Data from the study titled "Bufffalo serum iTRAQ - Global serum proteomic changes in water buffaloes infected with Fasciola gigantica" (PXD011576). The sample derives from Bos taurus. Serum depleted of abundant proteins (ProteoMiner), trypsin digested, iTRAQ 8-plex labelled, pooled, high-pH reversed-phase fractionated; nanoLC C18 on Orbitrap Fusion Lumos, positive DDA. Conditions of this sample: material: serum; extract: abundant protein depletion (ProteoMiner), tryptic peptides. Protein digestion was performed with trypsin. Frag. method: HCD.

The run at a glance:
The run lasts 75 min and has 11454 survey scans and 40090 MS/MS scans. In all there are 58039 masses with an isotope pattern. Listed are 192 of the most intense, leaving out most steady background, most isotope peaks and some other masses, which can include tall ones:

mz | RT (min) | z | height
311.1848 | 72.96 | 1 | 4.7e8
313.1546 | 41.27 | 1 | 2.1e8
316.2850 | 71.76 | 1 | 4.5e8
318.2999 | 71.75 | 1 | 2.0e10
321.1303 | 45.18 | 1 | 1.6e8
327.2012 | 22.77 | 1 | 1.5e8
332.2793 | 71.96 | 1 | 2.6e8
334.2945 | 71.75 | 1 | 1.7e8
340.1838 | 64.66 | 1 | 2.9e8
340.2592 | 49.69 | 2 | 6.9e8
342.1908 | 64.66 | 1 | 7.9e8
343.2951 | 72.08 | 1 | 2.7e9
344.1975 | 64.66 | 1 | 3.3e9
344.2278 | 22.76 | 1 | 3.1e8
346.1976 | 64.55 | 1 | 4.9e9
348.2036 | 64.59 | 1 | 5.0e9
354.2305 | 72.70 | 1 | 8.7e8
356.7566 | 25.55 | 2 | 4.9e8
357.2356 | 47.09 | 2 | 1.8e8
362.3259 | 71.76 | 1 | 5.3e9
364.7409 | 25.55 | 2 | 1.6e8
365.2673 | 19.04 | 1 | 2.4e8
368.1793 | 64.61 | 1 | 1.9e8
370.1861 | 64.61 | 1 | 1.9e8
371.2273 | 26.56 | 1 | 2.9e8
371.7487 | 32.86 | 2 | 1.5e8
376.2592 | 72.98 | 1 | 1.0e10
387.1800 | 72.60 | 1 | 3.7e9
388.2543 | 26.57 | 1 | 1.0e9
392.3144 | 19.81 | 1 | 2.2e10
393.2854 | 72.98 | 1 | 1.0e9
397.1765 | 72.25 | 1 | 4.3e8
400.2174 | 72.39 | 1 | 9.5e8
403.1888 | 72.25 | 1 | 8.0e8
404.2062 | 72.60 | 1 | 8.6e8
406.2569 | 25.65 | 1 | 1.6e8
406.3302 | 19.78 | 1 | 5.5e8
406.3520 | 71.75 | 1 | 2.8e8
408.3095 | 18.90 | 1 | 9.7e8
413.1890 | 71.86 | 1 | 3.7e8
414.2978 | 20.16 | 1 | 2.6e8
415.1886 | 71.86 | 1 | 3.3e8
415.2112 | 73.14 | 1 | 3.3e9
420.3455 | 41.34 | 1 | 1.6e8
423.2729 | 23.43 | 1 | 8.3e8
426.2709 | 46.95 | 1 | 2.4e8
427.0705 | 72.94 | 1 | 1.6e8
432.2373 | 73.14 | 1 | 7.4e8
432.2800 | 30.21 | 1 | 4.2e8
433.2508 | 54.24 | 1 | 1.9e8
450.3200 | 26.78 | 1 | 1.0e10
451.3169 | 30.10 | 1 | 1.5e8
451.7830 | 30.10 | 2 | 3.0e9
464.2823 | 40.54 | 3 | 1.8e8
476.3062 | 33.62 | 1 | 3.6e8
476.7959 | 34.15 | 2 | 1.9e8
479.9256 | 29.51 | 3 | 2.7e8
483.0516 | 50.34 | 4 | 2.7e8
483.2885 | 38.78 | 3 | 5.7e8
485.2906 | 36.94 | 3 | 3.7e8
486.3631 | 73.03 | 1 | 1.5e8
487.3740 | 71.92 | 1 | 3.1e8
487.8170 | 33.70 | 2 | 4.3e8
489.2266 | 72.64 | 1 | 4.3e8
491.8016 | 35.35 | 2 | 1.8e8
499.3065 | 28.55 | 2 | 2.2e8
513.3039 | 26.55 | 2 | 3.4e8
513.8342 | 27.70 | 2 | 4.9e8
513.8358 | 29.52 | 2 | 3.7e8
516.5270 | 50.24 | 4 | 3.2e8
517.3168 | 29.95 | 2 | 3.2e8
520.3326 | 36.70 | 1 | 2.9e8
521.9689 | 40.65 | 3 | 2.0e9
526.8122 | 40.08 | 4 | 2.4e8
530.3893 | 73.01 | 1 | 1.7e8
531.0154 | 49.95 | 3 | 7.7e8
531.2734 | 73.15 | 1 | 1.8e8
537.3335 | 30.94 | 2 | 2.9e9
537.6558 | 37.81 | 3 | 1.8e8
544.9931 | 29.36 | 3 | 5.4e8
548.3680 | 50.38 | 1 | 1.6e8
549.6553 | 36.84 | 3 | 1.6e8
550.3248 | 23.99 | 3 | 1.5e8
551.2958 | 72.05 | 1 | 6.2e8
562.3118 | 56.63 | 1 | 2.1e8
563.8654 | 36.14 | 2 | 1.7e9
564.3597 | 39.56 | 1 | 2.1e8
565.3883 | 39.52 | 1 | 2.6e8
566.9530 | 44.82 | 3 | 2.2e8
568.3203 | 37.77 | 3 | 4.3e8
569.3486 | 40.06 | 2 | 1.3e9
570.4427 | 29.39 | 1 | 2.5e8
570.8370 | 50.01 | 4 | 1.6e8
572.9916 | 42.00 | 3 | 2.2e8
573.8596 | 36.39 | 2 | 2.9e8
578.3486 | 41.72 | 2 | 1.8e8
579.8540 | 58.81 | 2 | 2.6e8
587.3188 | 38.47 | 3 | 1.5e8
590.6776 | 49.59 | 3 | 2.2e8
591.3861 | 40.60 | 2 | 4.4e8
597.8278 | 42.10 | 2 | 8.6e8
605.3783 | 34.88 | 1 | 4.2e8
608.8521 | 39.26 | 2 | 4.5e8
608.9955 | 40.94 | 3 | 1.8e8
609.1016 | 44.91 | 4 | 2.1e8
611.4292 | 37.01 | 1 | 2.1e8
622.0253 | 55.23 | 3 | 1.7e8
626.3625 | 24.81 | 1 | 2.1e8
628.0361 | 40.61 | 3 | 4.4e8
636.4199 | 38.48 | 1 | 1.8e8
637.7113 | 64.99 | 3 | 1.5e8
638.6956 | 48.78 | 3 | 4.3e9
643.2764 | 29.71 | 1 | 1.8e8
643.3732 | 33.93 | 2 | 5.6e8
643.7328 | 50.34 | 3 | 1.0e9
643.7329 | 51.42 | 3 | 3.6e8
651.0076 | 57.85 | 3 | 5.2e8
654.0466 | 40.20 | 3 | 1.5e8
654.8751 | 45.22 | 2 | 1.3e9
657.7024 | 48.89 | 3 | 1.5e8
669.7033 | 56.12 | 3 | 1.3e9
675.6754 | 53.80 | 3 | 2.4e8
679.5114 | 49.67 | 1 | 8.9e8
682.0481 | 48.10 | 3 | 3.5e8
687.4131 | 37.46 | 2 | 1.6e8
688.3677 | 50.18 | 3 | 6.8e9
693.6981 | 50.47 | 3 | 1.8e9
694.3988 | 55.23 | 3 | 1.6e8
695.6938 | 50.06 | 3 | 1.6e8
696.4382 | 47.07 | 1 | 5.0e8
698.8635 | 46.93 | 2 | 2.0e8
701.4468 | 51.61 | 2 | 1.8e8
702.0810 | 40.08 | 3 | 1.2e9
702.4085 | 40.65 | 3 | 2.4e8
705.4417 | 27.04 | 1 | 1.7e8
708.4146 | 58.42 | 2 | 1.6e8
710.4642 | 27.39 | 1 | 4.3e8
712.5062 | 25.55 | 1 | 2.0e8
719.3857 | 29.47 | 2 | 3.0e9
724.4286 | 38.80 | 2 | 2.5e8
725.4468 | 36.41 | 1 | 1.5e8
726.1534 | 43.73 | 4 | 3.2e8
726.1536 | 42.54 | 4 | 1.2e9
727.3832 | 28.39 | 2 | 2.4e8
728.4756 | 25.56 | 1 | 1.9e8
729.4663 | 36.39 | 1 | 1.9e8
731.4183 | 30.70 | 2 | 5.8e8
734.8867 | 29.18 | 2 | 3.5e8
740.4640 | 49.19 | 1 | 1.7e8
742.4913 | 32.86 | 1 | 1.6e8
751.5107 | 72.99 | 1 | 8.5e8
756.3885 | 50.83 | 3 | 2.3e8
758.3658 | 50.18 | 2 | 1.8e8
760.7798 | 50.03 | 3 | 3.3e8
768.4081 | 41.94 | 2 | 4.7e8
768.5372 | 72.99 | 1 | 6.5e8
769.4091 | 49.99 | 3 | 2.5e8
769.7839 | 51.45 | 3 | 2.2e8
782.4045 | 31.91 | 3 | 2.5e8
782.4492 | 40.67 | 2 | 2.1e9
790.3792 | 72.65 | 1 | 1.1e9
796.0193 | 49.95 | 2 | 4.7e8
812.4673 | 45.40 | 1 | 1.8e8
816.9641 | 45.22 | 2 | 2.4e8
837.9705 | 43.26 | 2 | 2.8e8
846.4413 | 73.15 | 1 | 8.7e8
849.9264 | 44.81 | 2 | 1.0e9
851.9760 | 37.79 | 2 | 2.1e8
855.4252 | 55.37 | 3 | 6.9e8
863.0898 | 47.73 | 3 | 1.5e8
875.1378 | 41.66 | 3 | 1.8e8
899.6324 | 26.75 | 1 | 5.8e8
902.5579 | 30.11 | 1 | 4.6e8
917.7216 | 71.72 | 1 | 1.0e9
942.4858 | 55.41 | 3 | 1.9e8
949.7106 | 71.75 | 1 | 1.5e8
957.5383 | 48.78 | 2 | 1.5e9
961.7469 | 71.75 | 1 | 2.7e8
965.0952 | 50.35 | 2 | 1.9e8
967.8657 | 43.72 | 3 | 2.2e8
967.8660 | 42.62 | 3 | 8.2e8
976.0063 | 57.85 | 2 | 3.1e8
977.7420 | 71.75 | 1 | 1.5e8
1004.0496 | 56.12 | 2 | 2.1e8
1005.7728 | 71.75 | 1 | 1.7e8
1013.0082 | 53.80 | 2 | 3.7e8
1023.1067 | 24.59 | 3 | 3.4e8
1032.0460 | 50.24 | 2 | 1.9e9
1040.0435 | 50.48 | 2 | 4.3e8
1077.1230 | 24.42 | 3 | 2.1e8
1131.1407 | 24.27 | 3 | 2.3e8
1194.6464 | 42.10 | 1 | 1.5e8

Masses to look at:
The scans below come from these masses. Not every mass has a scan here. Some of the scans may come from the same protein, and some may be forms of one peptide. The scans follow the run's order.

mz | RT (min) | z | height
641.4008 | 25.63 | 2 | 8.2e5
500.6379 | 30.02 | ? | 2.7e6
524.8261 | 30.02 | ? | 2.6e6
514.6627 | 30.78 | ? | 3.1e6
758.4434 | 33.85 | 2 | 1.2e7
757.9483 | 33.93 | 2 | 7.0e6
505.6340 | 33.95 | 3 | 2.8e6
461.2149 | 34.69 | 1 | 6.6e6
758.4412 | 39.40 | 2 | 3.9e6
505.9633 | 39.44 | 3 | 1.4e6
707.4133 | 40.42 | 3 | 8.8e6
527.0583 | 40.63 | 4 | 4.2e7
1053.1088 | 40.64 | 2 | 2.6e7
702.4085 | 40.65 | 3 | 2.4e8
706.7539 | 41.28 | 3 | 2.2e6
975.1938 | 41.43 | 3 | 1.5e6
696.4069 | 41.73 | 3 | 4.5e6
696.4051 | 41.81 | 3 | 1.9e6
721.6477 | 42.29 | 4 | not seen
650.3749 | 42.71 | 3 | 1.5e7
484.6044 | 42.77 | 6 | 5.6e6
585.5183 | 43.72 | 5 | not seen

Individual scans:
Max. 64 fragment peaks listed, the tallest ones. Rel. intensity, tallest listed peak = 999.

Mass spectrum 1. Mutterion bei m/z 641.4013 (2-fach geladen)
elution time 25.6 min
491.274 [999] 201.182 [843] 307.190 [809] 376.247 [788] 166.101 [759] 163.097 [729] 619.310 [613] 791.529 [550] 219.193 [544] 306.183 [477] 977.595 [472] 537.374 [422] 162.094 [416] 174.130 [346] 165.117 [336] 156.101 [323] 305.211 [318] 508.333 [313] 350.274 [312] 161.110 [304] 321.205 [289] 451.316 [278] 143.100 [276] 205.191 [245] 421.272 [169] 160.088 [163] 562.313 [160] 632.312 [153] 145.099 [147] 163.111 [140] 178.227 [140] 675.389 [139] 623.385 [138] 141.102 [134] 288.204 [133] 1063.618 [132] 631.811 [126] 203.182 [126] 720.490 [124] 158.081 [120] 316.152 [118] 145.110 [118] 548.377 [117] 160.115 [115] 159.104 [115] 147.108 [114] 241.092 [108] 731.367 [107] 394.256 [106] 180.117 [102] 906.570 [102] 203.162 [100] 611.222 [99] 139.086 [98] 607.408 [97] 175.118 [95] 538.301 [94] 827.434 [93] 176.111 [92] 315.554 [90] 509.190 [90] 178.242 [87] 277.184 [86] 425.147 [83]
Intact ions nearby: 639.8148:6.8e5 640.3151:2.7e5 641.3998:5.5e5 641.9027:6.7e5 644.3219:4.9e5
Interpretation: [+304.2054]-ADALVGK[+304.2054] (confidence 0.99)
Source protein: Complement C3 (C3, Q2UVX4, Bos taurus)
Peak assignments: 305.211 (tag ion) | 376.247 (b1) | 451.316 (y1) | 491.274 (b2) | 508.333 (y2) | 562.313 (b3) | 607.408 (y3) | 675.389 (b4) | 720.490 (y4) | 791.529 (y5) | 906.570 (y6)

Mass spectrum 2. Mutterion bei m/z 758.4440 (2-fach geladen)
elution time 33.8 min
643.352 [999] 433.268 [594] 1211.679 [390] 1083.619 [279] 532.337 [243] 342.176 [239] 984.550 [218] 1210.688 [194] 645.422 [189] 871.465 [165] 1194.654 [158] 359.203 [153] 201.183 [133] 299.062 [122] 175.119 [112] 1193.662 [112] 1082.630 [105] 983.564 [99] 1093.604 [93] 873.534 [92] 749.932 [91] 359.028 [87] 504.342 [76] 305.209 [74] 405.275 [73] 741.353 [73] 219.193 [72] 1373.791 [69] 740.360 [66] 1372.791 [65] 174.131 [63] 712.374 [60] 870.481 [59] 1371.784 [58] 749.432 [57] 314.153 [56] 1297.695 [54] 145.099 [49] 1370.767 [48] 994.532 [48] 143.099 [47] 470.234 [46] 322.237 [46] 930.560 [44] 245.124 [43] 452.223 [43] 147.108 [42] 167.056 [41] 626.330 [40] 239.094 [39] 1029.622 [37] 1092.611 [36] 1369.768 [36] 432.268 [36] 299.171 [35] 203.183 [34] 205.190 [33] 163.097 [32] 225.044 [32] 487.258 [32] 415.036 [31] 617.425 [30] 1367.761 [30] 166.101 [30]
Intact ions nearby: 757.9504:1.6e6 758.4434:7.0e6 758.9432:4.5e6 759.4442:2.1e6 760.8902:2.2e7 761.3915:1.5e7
Interpretation: [+304.2054]-QVLLN[+0.9840]GVQPSR (confidence 0.99)
Source protein: Complement C3 (C3, Q2UVX4, Bos taurus)
Peak assignments: 175.119 (y1) | 245.124 (y2-NH3) | 342.176 (y3-NH3) | 359.203 (y3) | 405.275 (a1) | 433.268 (b1) | 470.234 (y4-NH3) | 487.258 (y4) | 504.342 (a2) | 532.337 (b2) | 617.425 (a3) | 626.330 (y6-NH3) | 643.352 (y6) | 645.422 (b3) | 740.360 (y7-H2O) | 741.353 (y7-NH3) | 749.432 (p-H2O²⁺) | 749.932 (p-NH3²⁺) | 871.465 (y8) | 873.534 (b5) | 930.560 (b6) | 984.550 (y9) | 1029.622 (b7) | 1083.619 (y10)

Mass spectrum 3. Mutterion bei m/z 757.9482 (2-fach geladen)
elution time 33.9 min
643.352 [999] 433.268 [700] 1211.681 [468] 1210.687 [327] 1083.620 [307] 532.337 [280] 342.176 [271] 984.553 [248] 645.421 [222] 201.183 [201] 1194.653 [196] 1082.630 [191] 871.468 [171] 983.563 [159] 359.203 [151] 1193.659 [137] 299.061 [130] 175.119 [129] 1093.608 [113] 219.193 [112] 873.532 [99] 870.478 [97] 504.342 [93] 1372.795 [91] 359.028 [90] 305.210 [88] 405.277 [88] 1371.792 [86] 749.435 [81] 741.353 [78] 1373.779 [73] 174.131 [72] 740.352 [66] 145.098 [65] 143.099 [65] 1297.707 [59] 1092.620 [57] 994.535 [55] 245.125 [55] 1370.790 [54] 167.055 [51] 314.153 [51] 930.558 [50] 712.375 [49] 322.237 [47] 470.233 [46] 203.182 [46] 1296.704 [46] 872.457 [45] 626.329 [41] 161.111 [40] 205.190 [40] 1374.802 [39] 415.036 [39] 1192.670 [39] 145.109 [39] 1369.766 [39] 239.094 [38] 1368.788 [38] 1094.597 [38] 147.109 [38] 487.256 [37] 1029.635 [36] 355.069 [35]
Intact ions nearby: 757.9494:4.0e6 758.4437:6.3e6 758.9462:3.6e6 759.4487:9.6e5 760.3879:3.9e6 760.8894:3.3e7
Compared with scan 2, this peptide measures about 0.99 Da lighter. Shared peaks include scan 2's b1, b2, b3, y1, y3, y4 and y6. Shifted by that mass: that scan's y8 to 870.478, y9 to 983.563, y10 to 1082.630.
Interpretation: [+304.2054]-QVLLNGVQPSR (confidence 0.99)
Source protein: Complement C3 (C3, Q2UVX4, Bos taurus)
Peak assignments: 175.119 (y1) | 245.125 (y2-NH3) | 305.210 (tag ion) | 342.176 (y3-NH3) | 359.203 (y3) | 405.277 (a1) | 433.268 (b1) | 470.233 (y4-NH3) | 487.256 (y4) | 504.342 (a2) | 532.337 (b2) | 626.329 (y6-NH3) | 643.352 (y6) | 645.421 (b3) | 749.435 (p-NH3²⁺) | 870.478 (y8) | 983.563 (y9) | 1082.630 (y10)

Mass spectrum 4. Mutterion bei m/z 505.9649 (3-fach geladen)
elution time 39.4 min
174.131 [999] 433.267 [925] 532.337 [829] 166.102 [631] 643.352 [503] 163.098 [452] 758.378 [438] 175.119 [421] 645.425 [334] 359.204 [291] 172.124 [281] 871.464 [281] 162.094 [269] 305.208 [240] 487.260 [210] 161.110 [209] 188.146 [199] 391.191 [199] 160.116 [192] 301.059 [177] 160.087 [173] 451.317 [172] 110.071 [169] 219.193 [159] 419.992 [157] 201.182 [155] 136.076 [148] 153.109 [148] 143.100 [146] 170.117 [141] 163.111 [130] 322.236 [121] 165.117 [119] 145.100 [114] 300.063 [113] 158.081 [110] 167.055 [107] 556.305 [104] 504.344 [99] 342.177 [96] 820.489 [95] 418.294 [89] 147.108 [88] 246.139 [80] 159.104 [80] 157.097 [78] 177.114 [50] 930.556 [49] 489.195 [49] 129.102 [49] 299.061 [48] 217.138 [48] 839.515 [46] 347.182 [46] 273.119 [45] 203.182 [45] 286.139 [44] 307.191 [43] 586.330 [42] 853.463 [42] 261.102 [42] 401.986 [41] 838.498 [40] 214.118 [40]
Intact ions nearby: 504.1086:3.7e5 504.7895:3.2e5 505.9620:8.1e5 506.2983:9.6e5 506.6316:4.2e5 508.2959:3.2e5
The same neutral mass as scan 2, at another charge, but 6 min later. The peaks in common include scan 2's b2, b3, b6, y1, y3, y4, y6 and y8.
Interpretation: [+304.2054]-QVLLN[+0.9840]GVQPSR (confidence 0.99)
Source protein: Complement C3 (C3, Q2UVX4, Bos taurus)
Peak assignments: 175.119 (y1) | 286.139 (int. LN[+0.9840]G) | 342.177 (y3-NH3) | 359.204 (y3) | 433.267 (b1) | 487.260 (y4) | 504.344 (a2) | 532.337 (b2) | 586.330 (y5) | 643.352 (y6) | 645.425 (b3) | 758.378 (y7) | 853.463 (y8-H2O) | 871.464 (y8) | 930.556 (b6)

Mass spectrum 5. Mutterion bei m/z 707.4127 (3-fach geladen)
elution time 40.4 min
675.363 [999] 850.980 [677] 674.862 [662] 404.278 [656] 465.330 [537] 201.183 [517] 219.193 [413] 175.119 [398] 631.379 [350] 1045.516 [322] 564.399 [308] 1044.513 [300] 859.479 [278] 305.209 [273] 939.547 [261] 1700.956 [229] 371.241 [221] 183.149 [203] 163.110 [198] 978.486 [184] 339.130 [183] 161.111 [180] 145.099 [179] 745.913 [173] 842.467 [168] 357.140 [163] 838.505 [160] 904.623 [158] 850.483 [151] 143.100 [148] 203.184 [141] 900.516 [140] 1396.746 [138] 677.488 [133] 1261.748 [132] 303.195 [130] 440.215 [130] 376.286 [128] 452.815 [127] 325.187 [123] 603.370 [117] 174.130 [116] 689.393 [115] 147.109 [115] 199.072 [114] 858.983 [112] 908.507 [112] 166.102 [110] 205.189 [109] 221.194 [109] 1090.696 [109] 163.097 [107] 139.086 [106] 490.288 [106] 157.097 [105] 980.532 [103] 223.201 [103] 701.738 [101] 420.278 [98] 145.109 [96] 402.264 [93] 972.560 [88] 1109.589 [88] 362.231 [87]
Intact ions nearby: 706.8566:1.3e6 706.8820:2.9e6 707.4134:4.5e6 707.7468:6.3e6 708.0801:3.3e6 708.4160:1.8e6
Interpretation: [+304.2054]-VP[+15.9949]INDGNGEAILK[+304.2054]R (confidence 0.35)
Source protein: Complement C3 (C3, Q2UVX4, Bos taurus), if the peptide is right
Peak assignments: 175.119 (y1) | 305.209 (tag ion) | 376.286 (a1) | 404.278 (b1) | 452.815 (y5²⁺) | 631.379 (y9²⁺) | 701.738 (p-NH3³⁺) | 745.913 (y11²⁺) | 858.983 (y13²⁺) | 859.479 (b5) | 904.623 (y5) | 1090.696 (y7) | 1261.748 (y9)

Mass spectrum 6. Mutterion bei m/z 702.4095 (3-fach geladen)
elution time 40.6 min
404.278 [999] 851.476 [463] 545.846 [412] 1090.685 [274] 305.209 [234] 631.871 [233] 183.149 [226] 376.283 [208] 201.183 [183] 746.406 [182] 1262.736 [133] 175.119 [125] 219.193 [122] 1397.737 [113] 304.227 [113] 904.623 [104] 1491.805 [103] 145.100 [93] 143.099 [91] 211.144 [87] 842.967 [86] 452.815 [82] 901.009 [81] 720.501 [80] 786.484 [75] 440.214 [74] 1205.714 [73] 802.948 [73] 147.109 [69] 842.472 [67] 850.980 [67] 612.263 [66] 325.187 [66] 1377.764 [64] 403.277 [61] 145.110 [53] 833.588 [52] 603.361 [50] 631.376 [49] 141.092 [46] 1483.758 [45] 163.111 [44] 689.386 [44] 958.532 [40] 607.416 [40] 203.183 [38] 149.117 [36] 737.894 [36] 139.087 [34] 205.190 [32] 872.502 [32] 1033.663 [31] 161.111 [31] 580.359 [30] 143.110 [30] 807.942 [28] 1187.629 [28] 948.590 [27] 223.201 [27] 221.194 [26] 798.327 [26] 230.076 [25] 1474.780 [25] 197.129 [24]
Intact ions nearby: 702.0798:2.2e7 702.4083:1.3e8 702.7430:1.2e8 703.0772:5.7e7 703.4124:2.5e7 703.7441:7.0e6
Interpretation: [+304.2054]-VPINDGN[+0.9840]GEAILK[+304.2054]R (confidence 0.99)
Source protein: Complement C3 (C3, Q2UVX4, Bos taurus)
Peak assignments: 175.119 (y1) | 183.149 (int. PI-CO) | 211.144 (int. PI) | 230.076 (int. ND) | 305.209 (tag ion) | 325.187 (int. PIN) | 376.283 (a1) | 404.278 (b1) | 440.214 (int. PIND) | 452.815 (y5²⁺) | 545.846 (y7²⁺) | 603.361 (y8²⁺) | 607.416 (y2) | 612.263 (int. PINDGN[+0.9840]) | 631.871 (y9²⁺) | 689.386 (y10²⁺) | 720.501 (y3) | 737.894 (y11-NH3²⁺) | 746.406 (y11²⁺) | 802.948 (y12²⁺) | 833.588 (y4) | 842.472 (y13-H2O²⁺) | 842.967 (y13-NH3²⁺) | 851.476 (y13²⁺) | 904.623 (y5) | 1033.663 (y6) | 1090.685 (y7) | 1205.714 (y8) | 1262.736 (y9) | 1377.764 (y10) | 1474.780 (y11-NH3) | 1491.805 (y11)

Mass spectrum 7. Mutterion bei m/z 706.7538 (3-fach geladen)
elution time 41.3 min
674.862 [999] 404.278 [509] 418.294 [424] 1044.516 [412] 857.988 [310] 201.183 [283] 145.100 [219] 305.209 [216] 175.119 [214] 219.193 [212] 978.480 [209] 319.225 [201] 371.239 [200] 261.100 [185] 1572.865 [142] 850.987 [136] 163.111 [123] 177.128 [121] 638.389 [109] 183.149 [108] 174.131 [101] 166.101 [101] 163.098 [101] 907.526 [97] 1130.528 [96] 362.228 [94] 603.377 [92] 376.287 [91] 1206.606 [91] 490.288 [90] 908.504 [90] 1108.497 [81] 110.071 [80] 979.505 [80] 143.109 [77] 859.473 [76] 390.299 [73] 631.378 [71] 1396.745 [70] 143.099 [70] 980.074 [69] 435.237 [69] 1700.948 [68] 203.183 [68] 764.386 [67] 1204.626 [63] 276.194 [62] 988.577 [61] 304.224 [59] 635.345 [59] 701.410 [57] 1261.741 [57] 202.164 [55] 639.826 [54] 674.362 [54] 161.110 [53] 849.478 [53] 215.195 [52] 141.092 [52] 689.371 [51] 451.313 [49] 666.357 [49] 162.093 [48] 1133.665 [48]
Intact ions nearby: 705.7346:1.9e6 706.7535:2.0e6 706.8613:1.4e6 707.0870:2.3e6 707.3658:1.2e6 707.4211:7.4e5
Interpretation: unassigned

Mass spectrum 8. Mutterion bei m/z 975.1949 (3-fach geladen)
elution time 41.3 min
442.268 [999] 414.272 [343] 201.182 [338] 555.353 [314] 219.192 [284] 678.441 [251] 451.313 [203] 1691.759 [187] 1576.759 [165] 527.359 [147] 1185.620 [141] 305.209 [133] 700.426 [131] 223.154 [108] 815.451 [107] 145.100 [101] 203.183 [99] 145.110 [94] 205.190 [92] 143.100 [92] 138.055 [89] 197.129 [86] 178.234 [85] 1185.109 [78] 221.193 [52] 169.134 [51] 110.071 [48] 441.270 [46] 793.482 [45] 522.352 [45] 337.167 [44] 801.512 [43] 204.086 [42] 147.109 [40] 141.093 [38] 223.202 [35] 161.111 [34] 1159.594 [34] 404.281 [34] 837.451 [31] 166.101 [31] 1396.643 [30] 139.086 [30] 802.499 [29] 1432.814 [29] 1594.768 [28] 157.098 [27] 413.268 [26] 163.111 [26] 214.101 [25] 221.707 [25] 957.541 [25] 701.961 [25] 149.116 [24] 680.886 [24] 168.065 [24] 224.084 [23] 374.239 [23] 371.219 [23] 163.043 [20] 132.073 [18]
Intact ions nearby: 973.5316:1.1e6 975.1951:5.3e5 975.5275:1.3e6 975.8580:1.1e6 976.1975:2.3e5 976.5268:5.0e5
Interpretation: [+304.2054]-HIPVVTQGSNVQSLTQDDGVAK[+304.2054] with a sodium ion in place of a proton (+21.982 Da) (unlocalised) (confidence 0.40)
Source protein: Complement C3 (C3, Q2UVX4, Bos taurus), if the peptide is right
Peak assignments: 110.071 (imm. H) | 157.098 (int. GV) | 169.134 (int. PV-CO) | 197.129 (int. PV) | 305.209 (tag ion) | 414.272 (a1) | 442.268 (b1) | 451.313 (y1) | 522.352 (y2) | 527.359 (a2) | 555.353 (b2) | 678.441 (y4) | 815.451 (y5) | 1185.109 (y20²⁺) | 1185.620 (y20²⁺ M+1)

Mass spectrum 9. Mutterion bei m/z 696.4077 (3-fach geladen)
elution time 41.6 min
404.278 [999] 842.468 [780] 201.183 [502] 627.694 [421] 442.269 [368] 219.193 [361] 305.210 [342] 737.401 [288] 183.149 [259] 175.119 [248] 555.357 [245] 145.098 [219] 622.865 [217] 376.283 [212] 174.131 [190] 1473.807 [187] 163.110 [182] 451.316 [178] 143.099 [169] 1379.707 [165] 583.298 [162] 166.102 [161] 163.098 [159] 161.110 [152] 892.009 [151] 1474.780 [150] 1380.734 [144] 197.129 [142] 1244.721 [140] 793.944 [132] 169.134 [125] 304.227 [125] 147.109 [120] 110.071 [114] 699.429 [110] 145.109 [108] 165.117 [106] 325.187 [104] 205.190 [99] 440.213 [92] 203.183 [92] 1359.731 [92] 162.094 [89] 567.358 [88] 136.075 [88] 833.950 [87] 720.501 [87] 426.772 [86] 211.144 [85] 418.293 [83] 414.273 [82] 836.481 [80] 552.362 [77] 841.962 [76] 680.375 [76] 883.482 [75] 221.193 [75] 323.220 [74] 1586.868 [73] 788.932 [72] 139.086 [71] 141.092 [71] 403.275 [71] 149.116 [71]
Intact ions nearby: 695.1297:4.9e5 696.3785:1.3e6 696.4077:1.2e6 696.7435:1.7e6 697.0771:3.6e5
Relative to scan 6, the neutral mass is about 18.01 Da lighter. Recurring here: scan 6's b1, y1 and y3. Moved by the same mass, divided by the ion's charge: scan 6's y9 to 1244.721, y9²⁺ to 622.865, y10 to 1359.731, y10²⁺ to 680.375, y11 to 1473.807.
Interpretation: [+304.2054]-VPINDGN[-17.0265]GEAILK[+304.2054]R (confidence 0.55)
Source protein: Complement C3 (C3, Q2UVX4, Bos taurus), if the peptide is right
Peak assignments: 175.119 (y1) | 305.210 (tag ion) | 325.187 (int. PIN) | 376.283 (a1) | 404.278 (b1) | 440.213 (int. PIND) | 622.865 (y9²⁺) | 680.375 (y10²⁺) | 720.501 (y3) | 737.401 (y11²⁺) | 793.944 (y12²⁺) | 833.950 (y13-NH3²⁺) | 842.468 (y13²⁺) | 883.482 (b6-NH3) | 1244.721 (y9) | 1359.731 (y10) | 1473.807 (y11) | 1586.868 (y12)

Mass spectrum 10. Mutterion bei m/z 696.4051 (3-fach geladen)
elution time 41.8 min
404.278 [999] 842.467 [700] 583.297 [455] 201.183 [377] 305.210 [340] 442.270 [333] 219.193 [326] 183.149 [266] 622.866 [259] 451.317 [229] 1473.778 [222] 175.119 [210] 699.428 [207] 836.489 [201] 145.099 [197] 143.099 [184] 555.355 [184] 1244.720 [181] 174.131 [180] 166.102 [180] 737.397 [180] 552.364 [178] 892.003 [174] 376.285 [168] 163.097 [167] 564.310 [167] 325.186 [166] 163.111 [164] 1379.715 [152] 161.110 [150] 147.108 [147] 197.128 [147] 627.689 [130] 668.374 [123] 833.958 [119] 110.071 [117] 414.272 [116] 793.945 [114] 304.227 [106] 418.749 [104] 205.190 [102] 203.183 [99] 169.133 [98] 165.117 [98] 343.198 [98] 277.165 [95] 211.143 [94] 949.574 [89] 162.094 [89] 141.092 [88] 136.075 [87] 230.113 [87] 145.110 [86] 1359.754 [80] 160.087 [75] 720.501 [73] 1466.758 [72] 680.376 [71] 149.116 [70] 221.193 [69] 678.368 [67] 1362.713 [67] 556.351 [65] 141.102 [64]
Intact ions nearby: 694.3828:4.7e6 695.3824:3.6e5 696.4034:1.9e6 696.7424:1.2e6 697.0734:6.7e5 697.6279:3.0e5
Compared with scan 6, the neutral mass is about 18.01 Da lighter. Shared peaks include scan 6's b1, y1 and y3. Shifted by that mass, divided by the ion's charge: that scan's y9 to 1244.720, y9²⁺ to 622.866, y10 to 1359.754, y10²⁺ to 680.376, y11 to 1473.778.
Interpretation: [+304.2054]-VPINDGN[-17.0265]GEAILK[+304.2054]R (confidence 0.65)
Source protein: Complement C3 (C3, Q2UVX4, Bos taurus), if the peptide is right
Peak assignments: 175.119 (y1) | 305.210 (tag ion) | 325.186 (int. PIN) | 376.285 (a1) | 404.278 (b1) | 622.866 (y9²⁺) | 680.376 (y10²⁺) | 720.501 (y3) | 737.397 (y11²⁺) | 793.945 (y12²⁺) | 833.958 (y13-NH3²⁺) | 842.467 (y13²⁺) | 1244.720 (y9) | 1359.754 (y10) | 1473.778 (y11)

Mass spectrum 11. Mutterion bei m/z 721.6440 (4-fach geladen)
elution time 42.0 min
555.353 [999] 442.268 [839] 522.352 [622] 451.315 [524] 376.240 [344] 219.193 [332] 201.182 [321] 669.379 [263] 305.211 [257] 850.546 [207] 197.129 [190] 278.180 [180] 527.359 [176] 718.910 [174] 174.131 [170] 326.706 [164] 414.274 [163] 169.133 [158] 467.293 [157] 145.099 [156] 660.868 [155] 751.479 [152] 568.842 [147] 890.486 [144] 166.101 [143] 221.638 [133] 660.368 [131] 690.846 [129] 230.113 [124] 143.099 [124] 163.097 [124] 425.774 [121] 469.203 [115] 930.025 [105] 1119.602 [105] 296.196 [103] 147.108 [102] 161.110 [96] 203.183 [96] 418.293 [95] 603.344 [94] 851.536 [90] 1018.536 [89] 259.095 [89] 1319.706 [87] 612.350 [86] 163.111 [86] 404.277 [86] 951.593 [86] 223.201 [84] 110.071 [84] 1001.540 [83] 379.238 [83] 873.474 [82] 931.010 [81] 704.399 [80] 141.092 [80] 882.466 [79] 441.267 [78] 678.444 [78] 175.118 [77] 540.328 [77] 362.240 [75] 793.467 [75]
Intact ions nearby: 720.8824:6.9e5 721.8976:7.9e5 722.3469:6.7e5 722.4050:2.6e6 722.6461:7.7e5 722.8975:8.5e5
Interpretation: [+304.2054]-HIPVVTQGSNVQSLTQD[-18.0106]DGVAK[+304.2054] (confidence 0.85)
Source protein: Complement C3 (C3, Q2UVX4, Bos taurus)
Peak assignments: 110.071 (imm. H) | 169.133 (int. PV-CO) | 197.129 (int. PV) | 221.638 (b1²⁺) | 230.113 (int. TQ) | 278.180 (b2²⁺) | 296.196 (int. PVV) | 305.211 (tag ion) | 326.706 (b3²⁺) | 376.240 (b4²⁺) | 414.274 (a1) | 425.774 (b5²⁺) | 442.268 (b1) | 451.315 (y1) | 467.293 (b6-H2O²⁺) | 522.352 (y2) | 527.359 (a2) | 540.328 (b7²⁺) | 555.353 (b2) | 568.842 (b8²⁺) | 603.344 (b9-H2O²⁺) | 612.350 (b9²⁺) | 660.368 (y10²⁺) | 660.868 (b10-NH3²⁺) | 669.379 (b10²⁺) | 678.444 (y4) | 718.910 (b11²⁺) | 751.479 (b4) | 793.467 (y5) | 850.546 (b5) | 873.474 (y6-NH3) | 890.486 (y6) | 951.593 (b6) | 1018.536 (y7) | 1119.602 (y8) | 1319.706 (y10)

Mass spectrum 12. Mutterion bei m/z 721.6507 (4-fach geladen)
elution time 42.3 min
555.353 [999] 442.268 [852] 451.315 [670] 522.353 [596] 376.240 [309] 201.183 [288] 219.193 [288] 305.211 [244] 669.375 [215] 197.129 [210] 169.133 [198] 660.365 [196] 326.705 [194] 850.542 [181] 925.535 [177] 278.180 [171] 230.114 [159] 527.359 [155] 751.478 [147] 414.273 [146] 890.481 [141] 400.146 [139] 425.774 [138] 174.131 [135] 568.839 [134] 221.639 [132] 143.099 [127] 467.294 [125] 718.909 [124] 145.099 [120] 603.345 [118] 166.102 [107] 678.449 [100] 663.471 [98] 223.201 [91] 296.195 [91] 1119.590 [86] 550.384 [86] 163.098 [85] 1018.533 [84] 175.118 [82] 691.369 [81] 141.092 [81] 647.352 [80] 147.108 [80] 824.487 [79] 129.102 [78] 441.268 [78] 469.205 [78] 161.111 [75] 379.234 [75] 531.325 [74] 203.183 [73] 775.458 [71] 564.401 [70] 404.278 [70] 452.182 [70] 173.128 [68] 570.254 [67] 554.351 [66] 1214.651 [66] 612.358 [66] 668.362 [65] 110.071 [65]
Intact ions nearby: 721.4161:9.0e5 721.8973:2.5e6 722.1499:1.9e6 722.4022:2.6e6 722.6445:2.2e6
Same precursor as scan 11 and at about the same time. A modification may sit on another residue here, which would move the fragments between the two sites. Shared peaks include scan 11's b11²⁺, y1, y2, y4, y6, y7, y8 and y10²⁺.
Interpretation: [+304.2054]-HIPVVTQGSNVQSLTQDD[-18.0106]GVAK[+304.2054] (confidence 0.80) / [+304.2054]-HIPVVTQGSNVQSLTQD[-18.0106]DGVAK[+304.2054] (confidence 0.10)
Positional isomers that this scan does not fully resolve.
Source protein: Complement C3 (C3, Q2UVX4, Bos taurus)
Peak assignments (top candidate): 110.071 (imm. H) | 169.133 (int. PV-CO) | 197.129 (int. PV) | 221.639 (b1²⁺) | 230.114 (int. TQ) | 278.180 (b2²⁺) | 296.195 (int. PVV) | 305.211 (tag ion) | 326.705 (b3²⁺) | 376.240 (b4²⁺) | 414.273 (a1) | 425.774 (b5²⁺) | 442.268 (b1) | 451.315 (y1) | 467.294 (b6-H2O²⁺) | 522.353 (y2) | 527.359 (a2) | 531.325 (b7-H2O²⁺) | 555.353 (b2) | 568.839 (b8²⁺) | 603.345 (b9-H2O²⁺) | 612.358 (b9²⁺) | 660.365 (y10²⁺) | 669.375 (b10²⁺) | 678.449 (y4) | 718.909 (b11²⁺) | 751.478 (b4) | 775.458 (y5) | 850.542 (b5) | 890.481 (y6) | 1018.533 (y7) | 1119.590 (y8) | 1214.651 (y9-H2O)

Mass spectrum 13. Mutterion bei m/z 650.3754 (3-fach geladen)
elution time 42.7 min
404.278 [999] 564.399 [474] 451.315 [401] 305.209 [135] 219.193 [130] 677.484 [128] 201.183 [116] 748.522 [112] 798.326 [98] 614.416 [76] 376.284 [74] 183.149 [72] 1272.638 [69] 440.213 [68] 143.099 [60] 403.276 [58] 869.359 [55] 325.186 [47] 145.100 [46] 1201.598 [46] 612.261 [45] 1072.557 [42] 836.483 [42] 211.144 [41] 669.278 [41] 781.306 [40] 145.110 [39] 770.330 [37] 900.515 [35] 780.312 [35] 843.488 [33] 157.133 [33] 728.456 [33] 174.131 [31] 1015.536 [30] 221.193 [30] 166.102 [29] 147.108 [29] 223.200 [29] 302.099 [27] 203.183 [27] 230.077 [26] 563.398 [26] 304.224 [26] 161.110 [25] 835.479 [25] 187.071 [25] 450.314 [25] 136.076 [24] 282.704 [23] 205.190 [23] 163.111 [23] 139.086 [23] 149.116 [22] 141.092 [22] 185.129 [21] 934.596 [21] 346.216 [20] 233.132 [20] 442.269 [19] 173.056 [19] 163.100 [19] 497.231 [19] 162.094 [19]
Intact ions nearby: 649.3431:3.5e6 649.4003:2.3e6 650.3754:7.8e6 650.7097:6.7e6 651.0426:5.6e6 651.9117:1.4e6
Against scan 6, this peptide measures about 156.10 Da lighter. Recurring here: scan 6's b1. Shifted by that mass: that scan's y2 to 451.315 (y1 here), y3 to 564.399 (y2 here), y4 to 677.484 (y3 here), y5 to 748.522 (y4 here), y7 to 934.596 (y6 here).
Interpretation: [+304.2054]-VPINDGN[+0.9840]GEAILK[+304.2054] (confidence 0.99)
Source protein: Complement C3 (C3, Q2UVX4, Bos taurus)
Peak assignments: 157.133 (int. AI-CO) | 173.056 (int. DG) | 183.149 (int. PI-CO) | 185.129 (int. AI) | 187.071 (int. GE) | 211.144 (int. PI) | 230.077 (int. ND) | 282.704 (y2²⁺) | 302.099 (int. N[+0.9840]GE) | 305.209 (tag ion) | 325.186 (int. PIN) | 376.284 (a1) | 404.278 (b1) | 440.213 (int. PIND) | 451.315 (y1) | 497.231 (int. PINDG) | 564.399 (y2) | 612.261 (int. PINDGN[+0.9840]) | 614.416 (b3) | 677.484 (y3) | 728.456 (b4) | 748.522 (y4) | 843.488 (b5) | 900.515 (b6) | 934.596 (y6) | 1015.536 (b7) | 1072.557 (b8) | 1201.598 (b9) | 1272.638 (b10)

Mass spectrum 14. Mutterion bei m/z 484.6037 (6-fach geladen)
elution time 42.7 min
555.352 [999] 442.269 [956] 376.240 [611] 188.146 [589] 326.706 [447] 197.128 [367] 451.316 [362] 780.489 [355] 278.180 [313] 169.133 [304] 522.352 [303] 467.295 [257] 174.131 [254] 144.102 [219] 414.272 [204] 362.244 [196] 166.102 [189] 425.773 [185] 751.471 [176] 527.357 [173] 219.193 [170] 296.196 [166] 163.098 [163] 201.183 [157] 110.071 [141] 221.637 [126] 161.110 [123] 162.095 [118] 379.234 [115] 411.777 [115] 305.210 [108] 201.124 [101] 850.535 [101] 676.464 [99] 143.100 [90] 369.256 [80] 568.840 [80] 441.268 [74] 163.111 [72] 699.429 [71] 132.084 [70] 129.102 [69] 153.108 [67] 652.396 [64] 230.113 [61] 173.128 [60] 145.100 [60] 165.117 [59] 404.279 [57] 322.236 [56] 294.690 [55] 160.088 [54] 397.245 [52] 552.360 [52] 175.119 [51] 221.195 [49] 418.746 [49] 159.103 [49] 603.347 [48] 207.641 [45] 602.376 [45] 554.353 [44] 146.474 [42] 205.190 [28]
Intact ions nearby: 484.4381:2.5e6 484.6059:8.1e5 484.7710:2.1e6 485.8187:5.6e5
Interpretation: [+304.2054]-HIPVVTQGSNVQSLTQDDGVAK[+304.2054] at M+1 (confidence 0.85)
Source protein: Complement C3 (C3, Q2UVX4, Bos taurus)
Peak assignments: 110.071 (imm. H) | 169.133 (int. PV-CO) | 173.128 (int. VT-CO) | 197.128 (int. PV) | 201.124 (int. VT) | 221.637 (b1²⁺) | 230.113 (int. TQ) | 278.180 (b2²⁺) | 296.196 (int. PVV) | 305.210 (tag ion) | 326.706 (b3²⁺) | 376.240 (b4²⁺) | 397.245 (int. PVVT) | 414.272 (a1) | 425.773 (b5²⁺) | 442.269 (b1) | 451.316 (y1) | 467.295 (b6-H2O²⁺) | 522.352 (y2) | 527.357 (a2) | 555.352 (b2) | 568.840 (b8²⁺) | 603.347 (b9-H2O²⁺) | 751.471 (b4) | 850.535 (b5)

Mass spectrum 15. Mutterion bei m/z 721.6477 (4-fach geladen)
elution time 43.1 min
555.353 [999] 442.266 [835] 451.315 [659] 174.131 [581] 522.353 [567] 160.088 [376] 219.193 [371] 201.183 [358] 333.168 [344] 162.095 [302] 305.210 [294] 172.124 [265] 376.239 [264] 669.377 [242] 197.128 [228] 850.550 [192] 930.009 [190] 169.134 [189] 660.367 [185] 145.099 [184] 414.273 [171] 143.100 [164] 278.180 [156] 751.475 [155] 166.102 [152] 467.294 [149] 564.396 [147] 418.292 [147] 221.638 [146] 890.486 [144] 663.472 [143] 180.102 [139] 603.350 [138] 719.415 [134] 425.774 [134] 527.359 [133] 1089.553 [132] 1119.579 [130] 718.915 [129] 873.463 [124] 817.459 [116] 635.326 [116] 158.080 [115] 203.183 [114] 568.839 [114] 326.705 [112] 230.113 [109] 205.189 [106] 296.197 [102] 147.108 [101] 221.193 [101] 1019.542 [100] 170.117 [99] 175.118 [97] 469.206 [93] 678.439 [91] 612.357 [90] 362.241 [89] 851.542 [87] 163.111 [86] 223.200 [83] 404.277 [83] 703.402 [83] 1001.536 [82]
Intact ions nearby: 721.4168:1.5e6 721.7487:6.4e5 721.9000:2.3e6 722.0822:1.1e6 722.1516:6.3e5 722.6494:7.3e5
Interpretation: [+304.2054]-HIPVVTQGSNVQSLTQD[-18.0106]DGVAK[+304.2054] (confidence 0.45) / [+304.2054]-HIPVVTQGSNVQSLTQDD[-18.0106]GVAK[+304.2054] (confidence 0.40)
Positional isomers that this scan does not fully resolve.
Source protein: Complement C3 (C3, Q2UVX4, Bos taurus)
Peak assignments (top candidate): 169.134 (int. PV-CO) | 197.128 (int. PV) | 221.638 (b1²⁺) | 230.113 (int. TQ) | 278.180 (b2²⁺) | 296.197 (int. PVV) | 305.210 (tag ion) | 326.705 (b3²⁺) | 376.239 (b4²⁺) | 414.273 (a1) | 425.774 (b5²⁺) | 442.266 (b1) | 451.315 (y1) | 467.294 (b6-H2O²⁺) | 522.353 (y2) | 527.359 (a2) | 555.353 (b2) | 568.839 (b8²⁺) | 603.350 (b9-H2O²⁺) | 612.357 (b9²⁺) | 660.367 (y10²⁺) | 669.377 (b10²⁺) | 678.439 (y4) | 718.915 (b11²⁺) | 719.415 (b11²⁺ M+1) | 751.475 (b4) | 817.459 (b13-H2O²⁺) | 850.550 (b5) | 873.463 (y6-NH3) | 890.486 (y6) | 1119.579 (y8)

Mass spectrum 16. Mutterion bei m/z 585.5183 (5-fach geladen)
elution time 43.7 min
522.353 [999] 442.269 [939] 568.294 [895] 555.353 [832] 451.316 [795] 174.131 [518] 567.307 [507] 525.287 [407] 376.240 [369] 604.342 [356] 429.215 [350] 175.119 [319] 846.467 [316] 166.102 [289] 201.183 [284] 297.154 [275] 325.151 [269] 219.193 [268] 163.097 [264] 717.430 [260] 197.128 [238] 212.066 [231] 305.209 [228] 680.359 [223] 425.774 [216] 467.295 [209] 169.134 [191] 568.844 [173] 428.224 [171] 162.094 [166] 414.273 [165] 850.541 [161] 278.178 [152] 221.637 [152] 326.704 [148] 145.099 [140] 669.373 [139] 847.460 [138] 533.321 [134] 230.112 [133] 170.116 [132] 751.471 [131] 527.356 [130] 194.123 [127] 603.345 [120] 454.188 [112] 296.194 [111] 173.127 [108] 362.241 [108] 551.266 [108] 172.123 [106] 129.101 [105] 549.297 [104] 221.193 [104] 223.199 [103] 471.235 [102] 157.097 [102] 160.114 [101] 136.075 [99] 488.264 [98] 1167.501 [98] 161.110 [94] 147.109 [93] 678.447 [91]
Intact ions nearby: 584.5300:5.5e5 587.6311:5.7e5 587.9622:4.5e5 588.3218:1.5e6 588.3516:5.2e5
Relative to scan 11, the neutral mass is about 40.01 Da heavier. Shared peaks include that scan's b4, b4²⁺, b5, b5²⁺, b10²⁺, y1, y2 and y4.
Interpretation: [+304.2054]-HIPVVTQGSNVQSLTQDDGVAK[+304.2054], carrying a sodium ion in place of a proton (+21.982 Da) at an undetermined site (confidence 0.90)
Source protein: Complement C3 (C3, Q2UVX4, Bos taurus)
Peak assignments: 221.637 (b1²⁺) | 278.178 (b2²⁺) | 296.194 (int. PVV) | 305.209 (tag ion) | 326.704 (b3²⁺) | 376.240 (b4²⁺) | 414.273 (a1) | 425.774 (b5²⁺) | 442.269 (b1) | 451.316 (y1) | 467.295 (b6-H2O²⁺) | 522.353 (y2) | 527.356 (a2) | 555.353 (b2) | 603.345 (b9-H2O²⁺) | 669.373 (b10²⁺) | 678.447 (y4) | 751.471 (b4) | 850.541 (b5)

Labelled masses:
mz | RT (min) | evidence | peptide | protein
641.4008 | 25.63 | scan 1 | [+304.2054]-ADALVGK[+304.2054] | C3
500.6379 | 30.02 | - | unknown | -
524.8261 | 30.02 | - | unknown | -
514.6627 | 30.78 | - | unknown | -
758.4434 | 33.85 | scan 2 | [+304.2054]-QVLLN[+0.9840]GVQPSR | C3
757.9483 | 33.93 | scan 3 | [+304.2054]-QVLLNGVQPSR | C3
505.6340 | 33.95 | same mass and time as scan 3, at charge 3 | [+304.2054]-QVLLNGVQPSR | C3
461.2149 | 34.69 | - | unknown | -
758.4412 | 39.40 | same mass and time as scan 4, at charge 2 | [+304.2054]-QVLLN[+0.9840]GVQPSR | C3
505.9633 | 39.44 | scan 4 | [+304.2054]-QVLLN[+0.9840]GVQPSR | C3
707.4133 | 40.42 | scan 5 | [+304.2054]-VP[+15.9949]INDGNGEAILK[+304.2054]R (only a guess) | C3, if the peptide is right
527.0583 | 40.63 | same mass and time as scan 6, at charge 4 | [+304.2054]-VPINDGN[+0.9840]GEAILK[+304.2054]R | C3
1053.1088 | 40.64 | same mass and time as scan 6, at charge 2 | [+304.2054]-VPINDGN[+0.9840]GEAILK[+304.2054]R | C3
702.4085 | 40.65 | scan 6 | [+304.2054]-VPINDGN[+0.9840]GEAILK[+304.2054]R | C3
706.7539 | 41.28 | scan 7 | unknown | -
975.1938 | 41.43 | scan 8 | [+304.2054]-HIPVVTQGSNVQSLTQDDGVAK[+304.2054], carrying a sodium ion in place of a proton (+21.982 Da) at an undetermined site (only a guess) | C3, if the peptide is right
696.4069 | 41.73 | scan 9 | [+304.2054]-VPINDGN[-17.0265]GEAILK[+304.2054]R (uncertain) | C3, if the peptide is right
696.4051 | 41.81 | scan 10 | [+304.2054]-VPINDGN[-17.0265]GEAILK[+304.2054]R (uncertain) | C3, if the peptide is right
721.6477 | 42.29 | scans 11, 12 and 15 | [+304.2054]-HIPVVTQGSNVQSLTQD[-18.0106]DGVAK[+304.2054] | C3
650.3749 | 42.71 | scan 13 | [+304.2054]-VPINDGN[+0.9840]GEAILK[+304.2054] | C3
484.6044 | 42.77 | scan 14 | [+304.2054]-HIPVVTQGSNVQSLTQDDGVAK[+304.2054] at M+1 | C3
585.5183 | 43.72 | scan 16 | [+304.2054]-HIPVVTQGSNVQSLTQDDGVAK[+304.2054] with a sodium ion in place of a proton (+21.982 Da); the site is not settled | C3

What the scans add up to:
- Scans 1, 2, 3, 4, 6, 11, 12, 13, 14, 15 and 16: 5 peptides of Complement C3 (C3, Q2UVX4, Bos taurus). These scans cover residues 290-321 and 385-406 of its 1661 residues. Scans 5, 8, 9 and 10 may belong here too.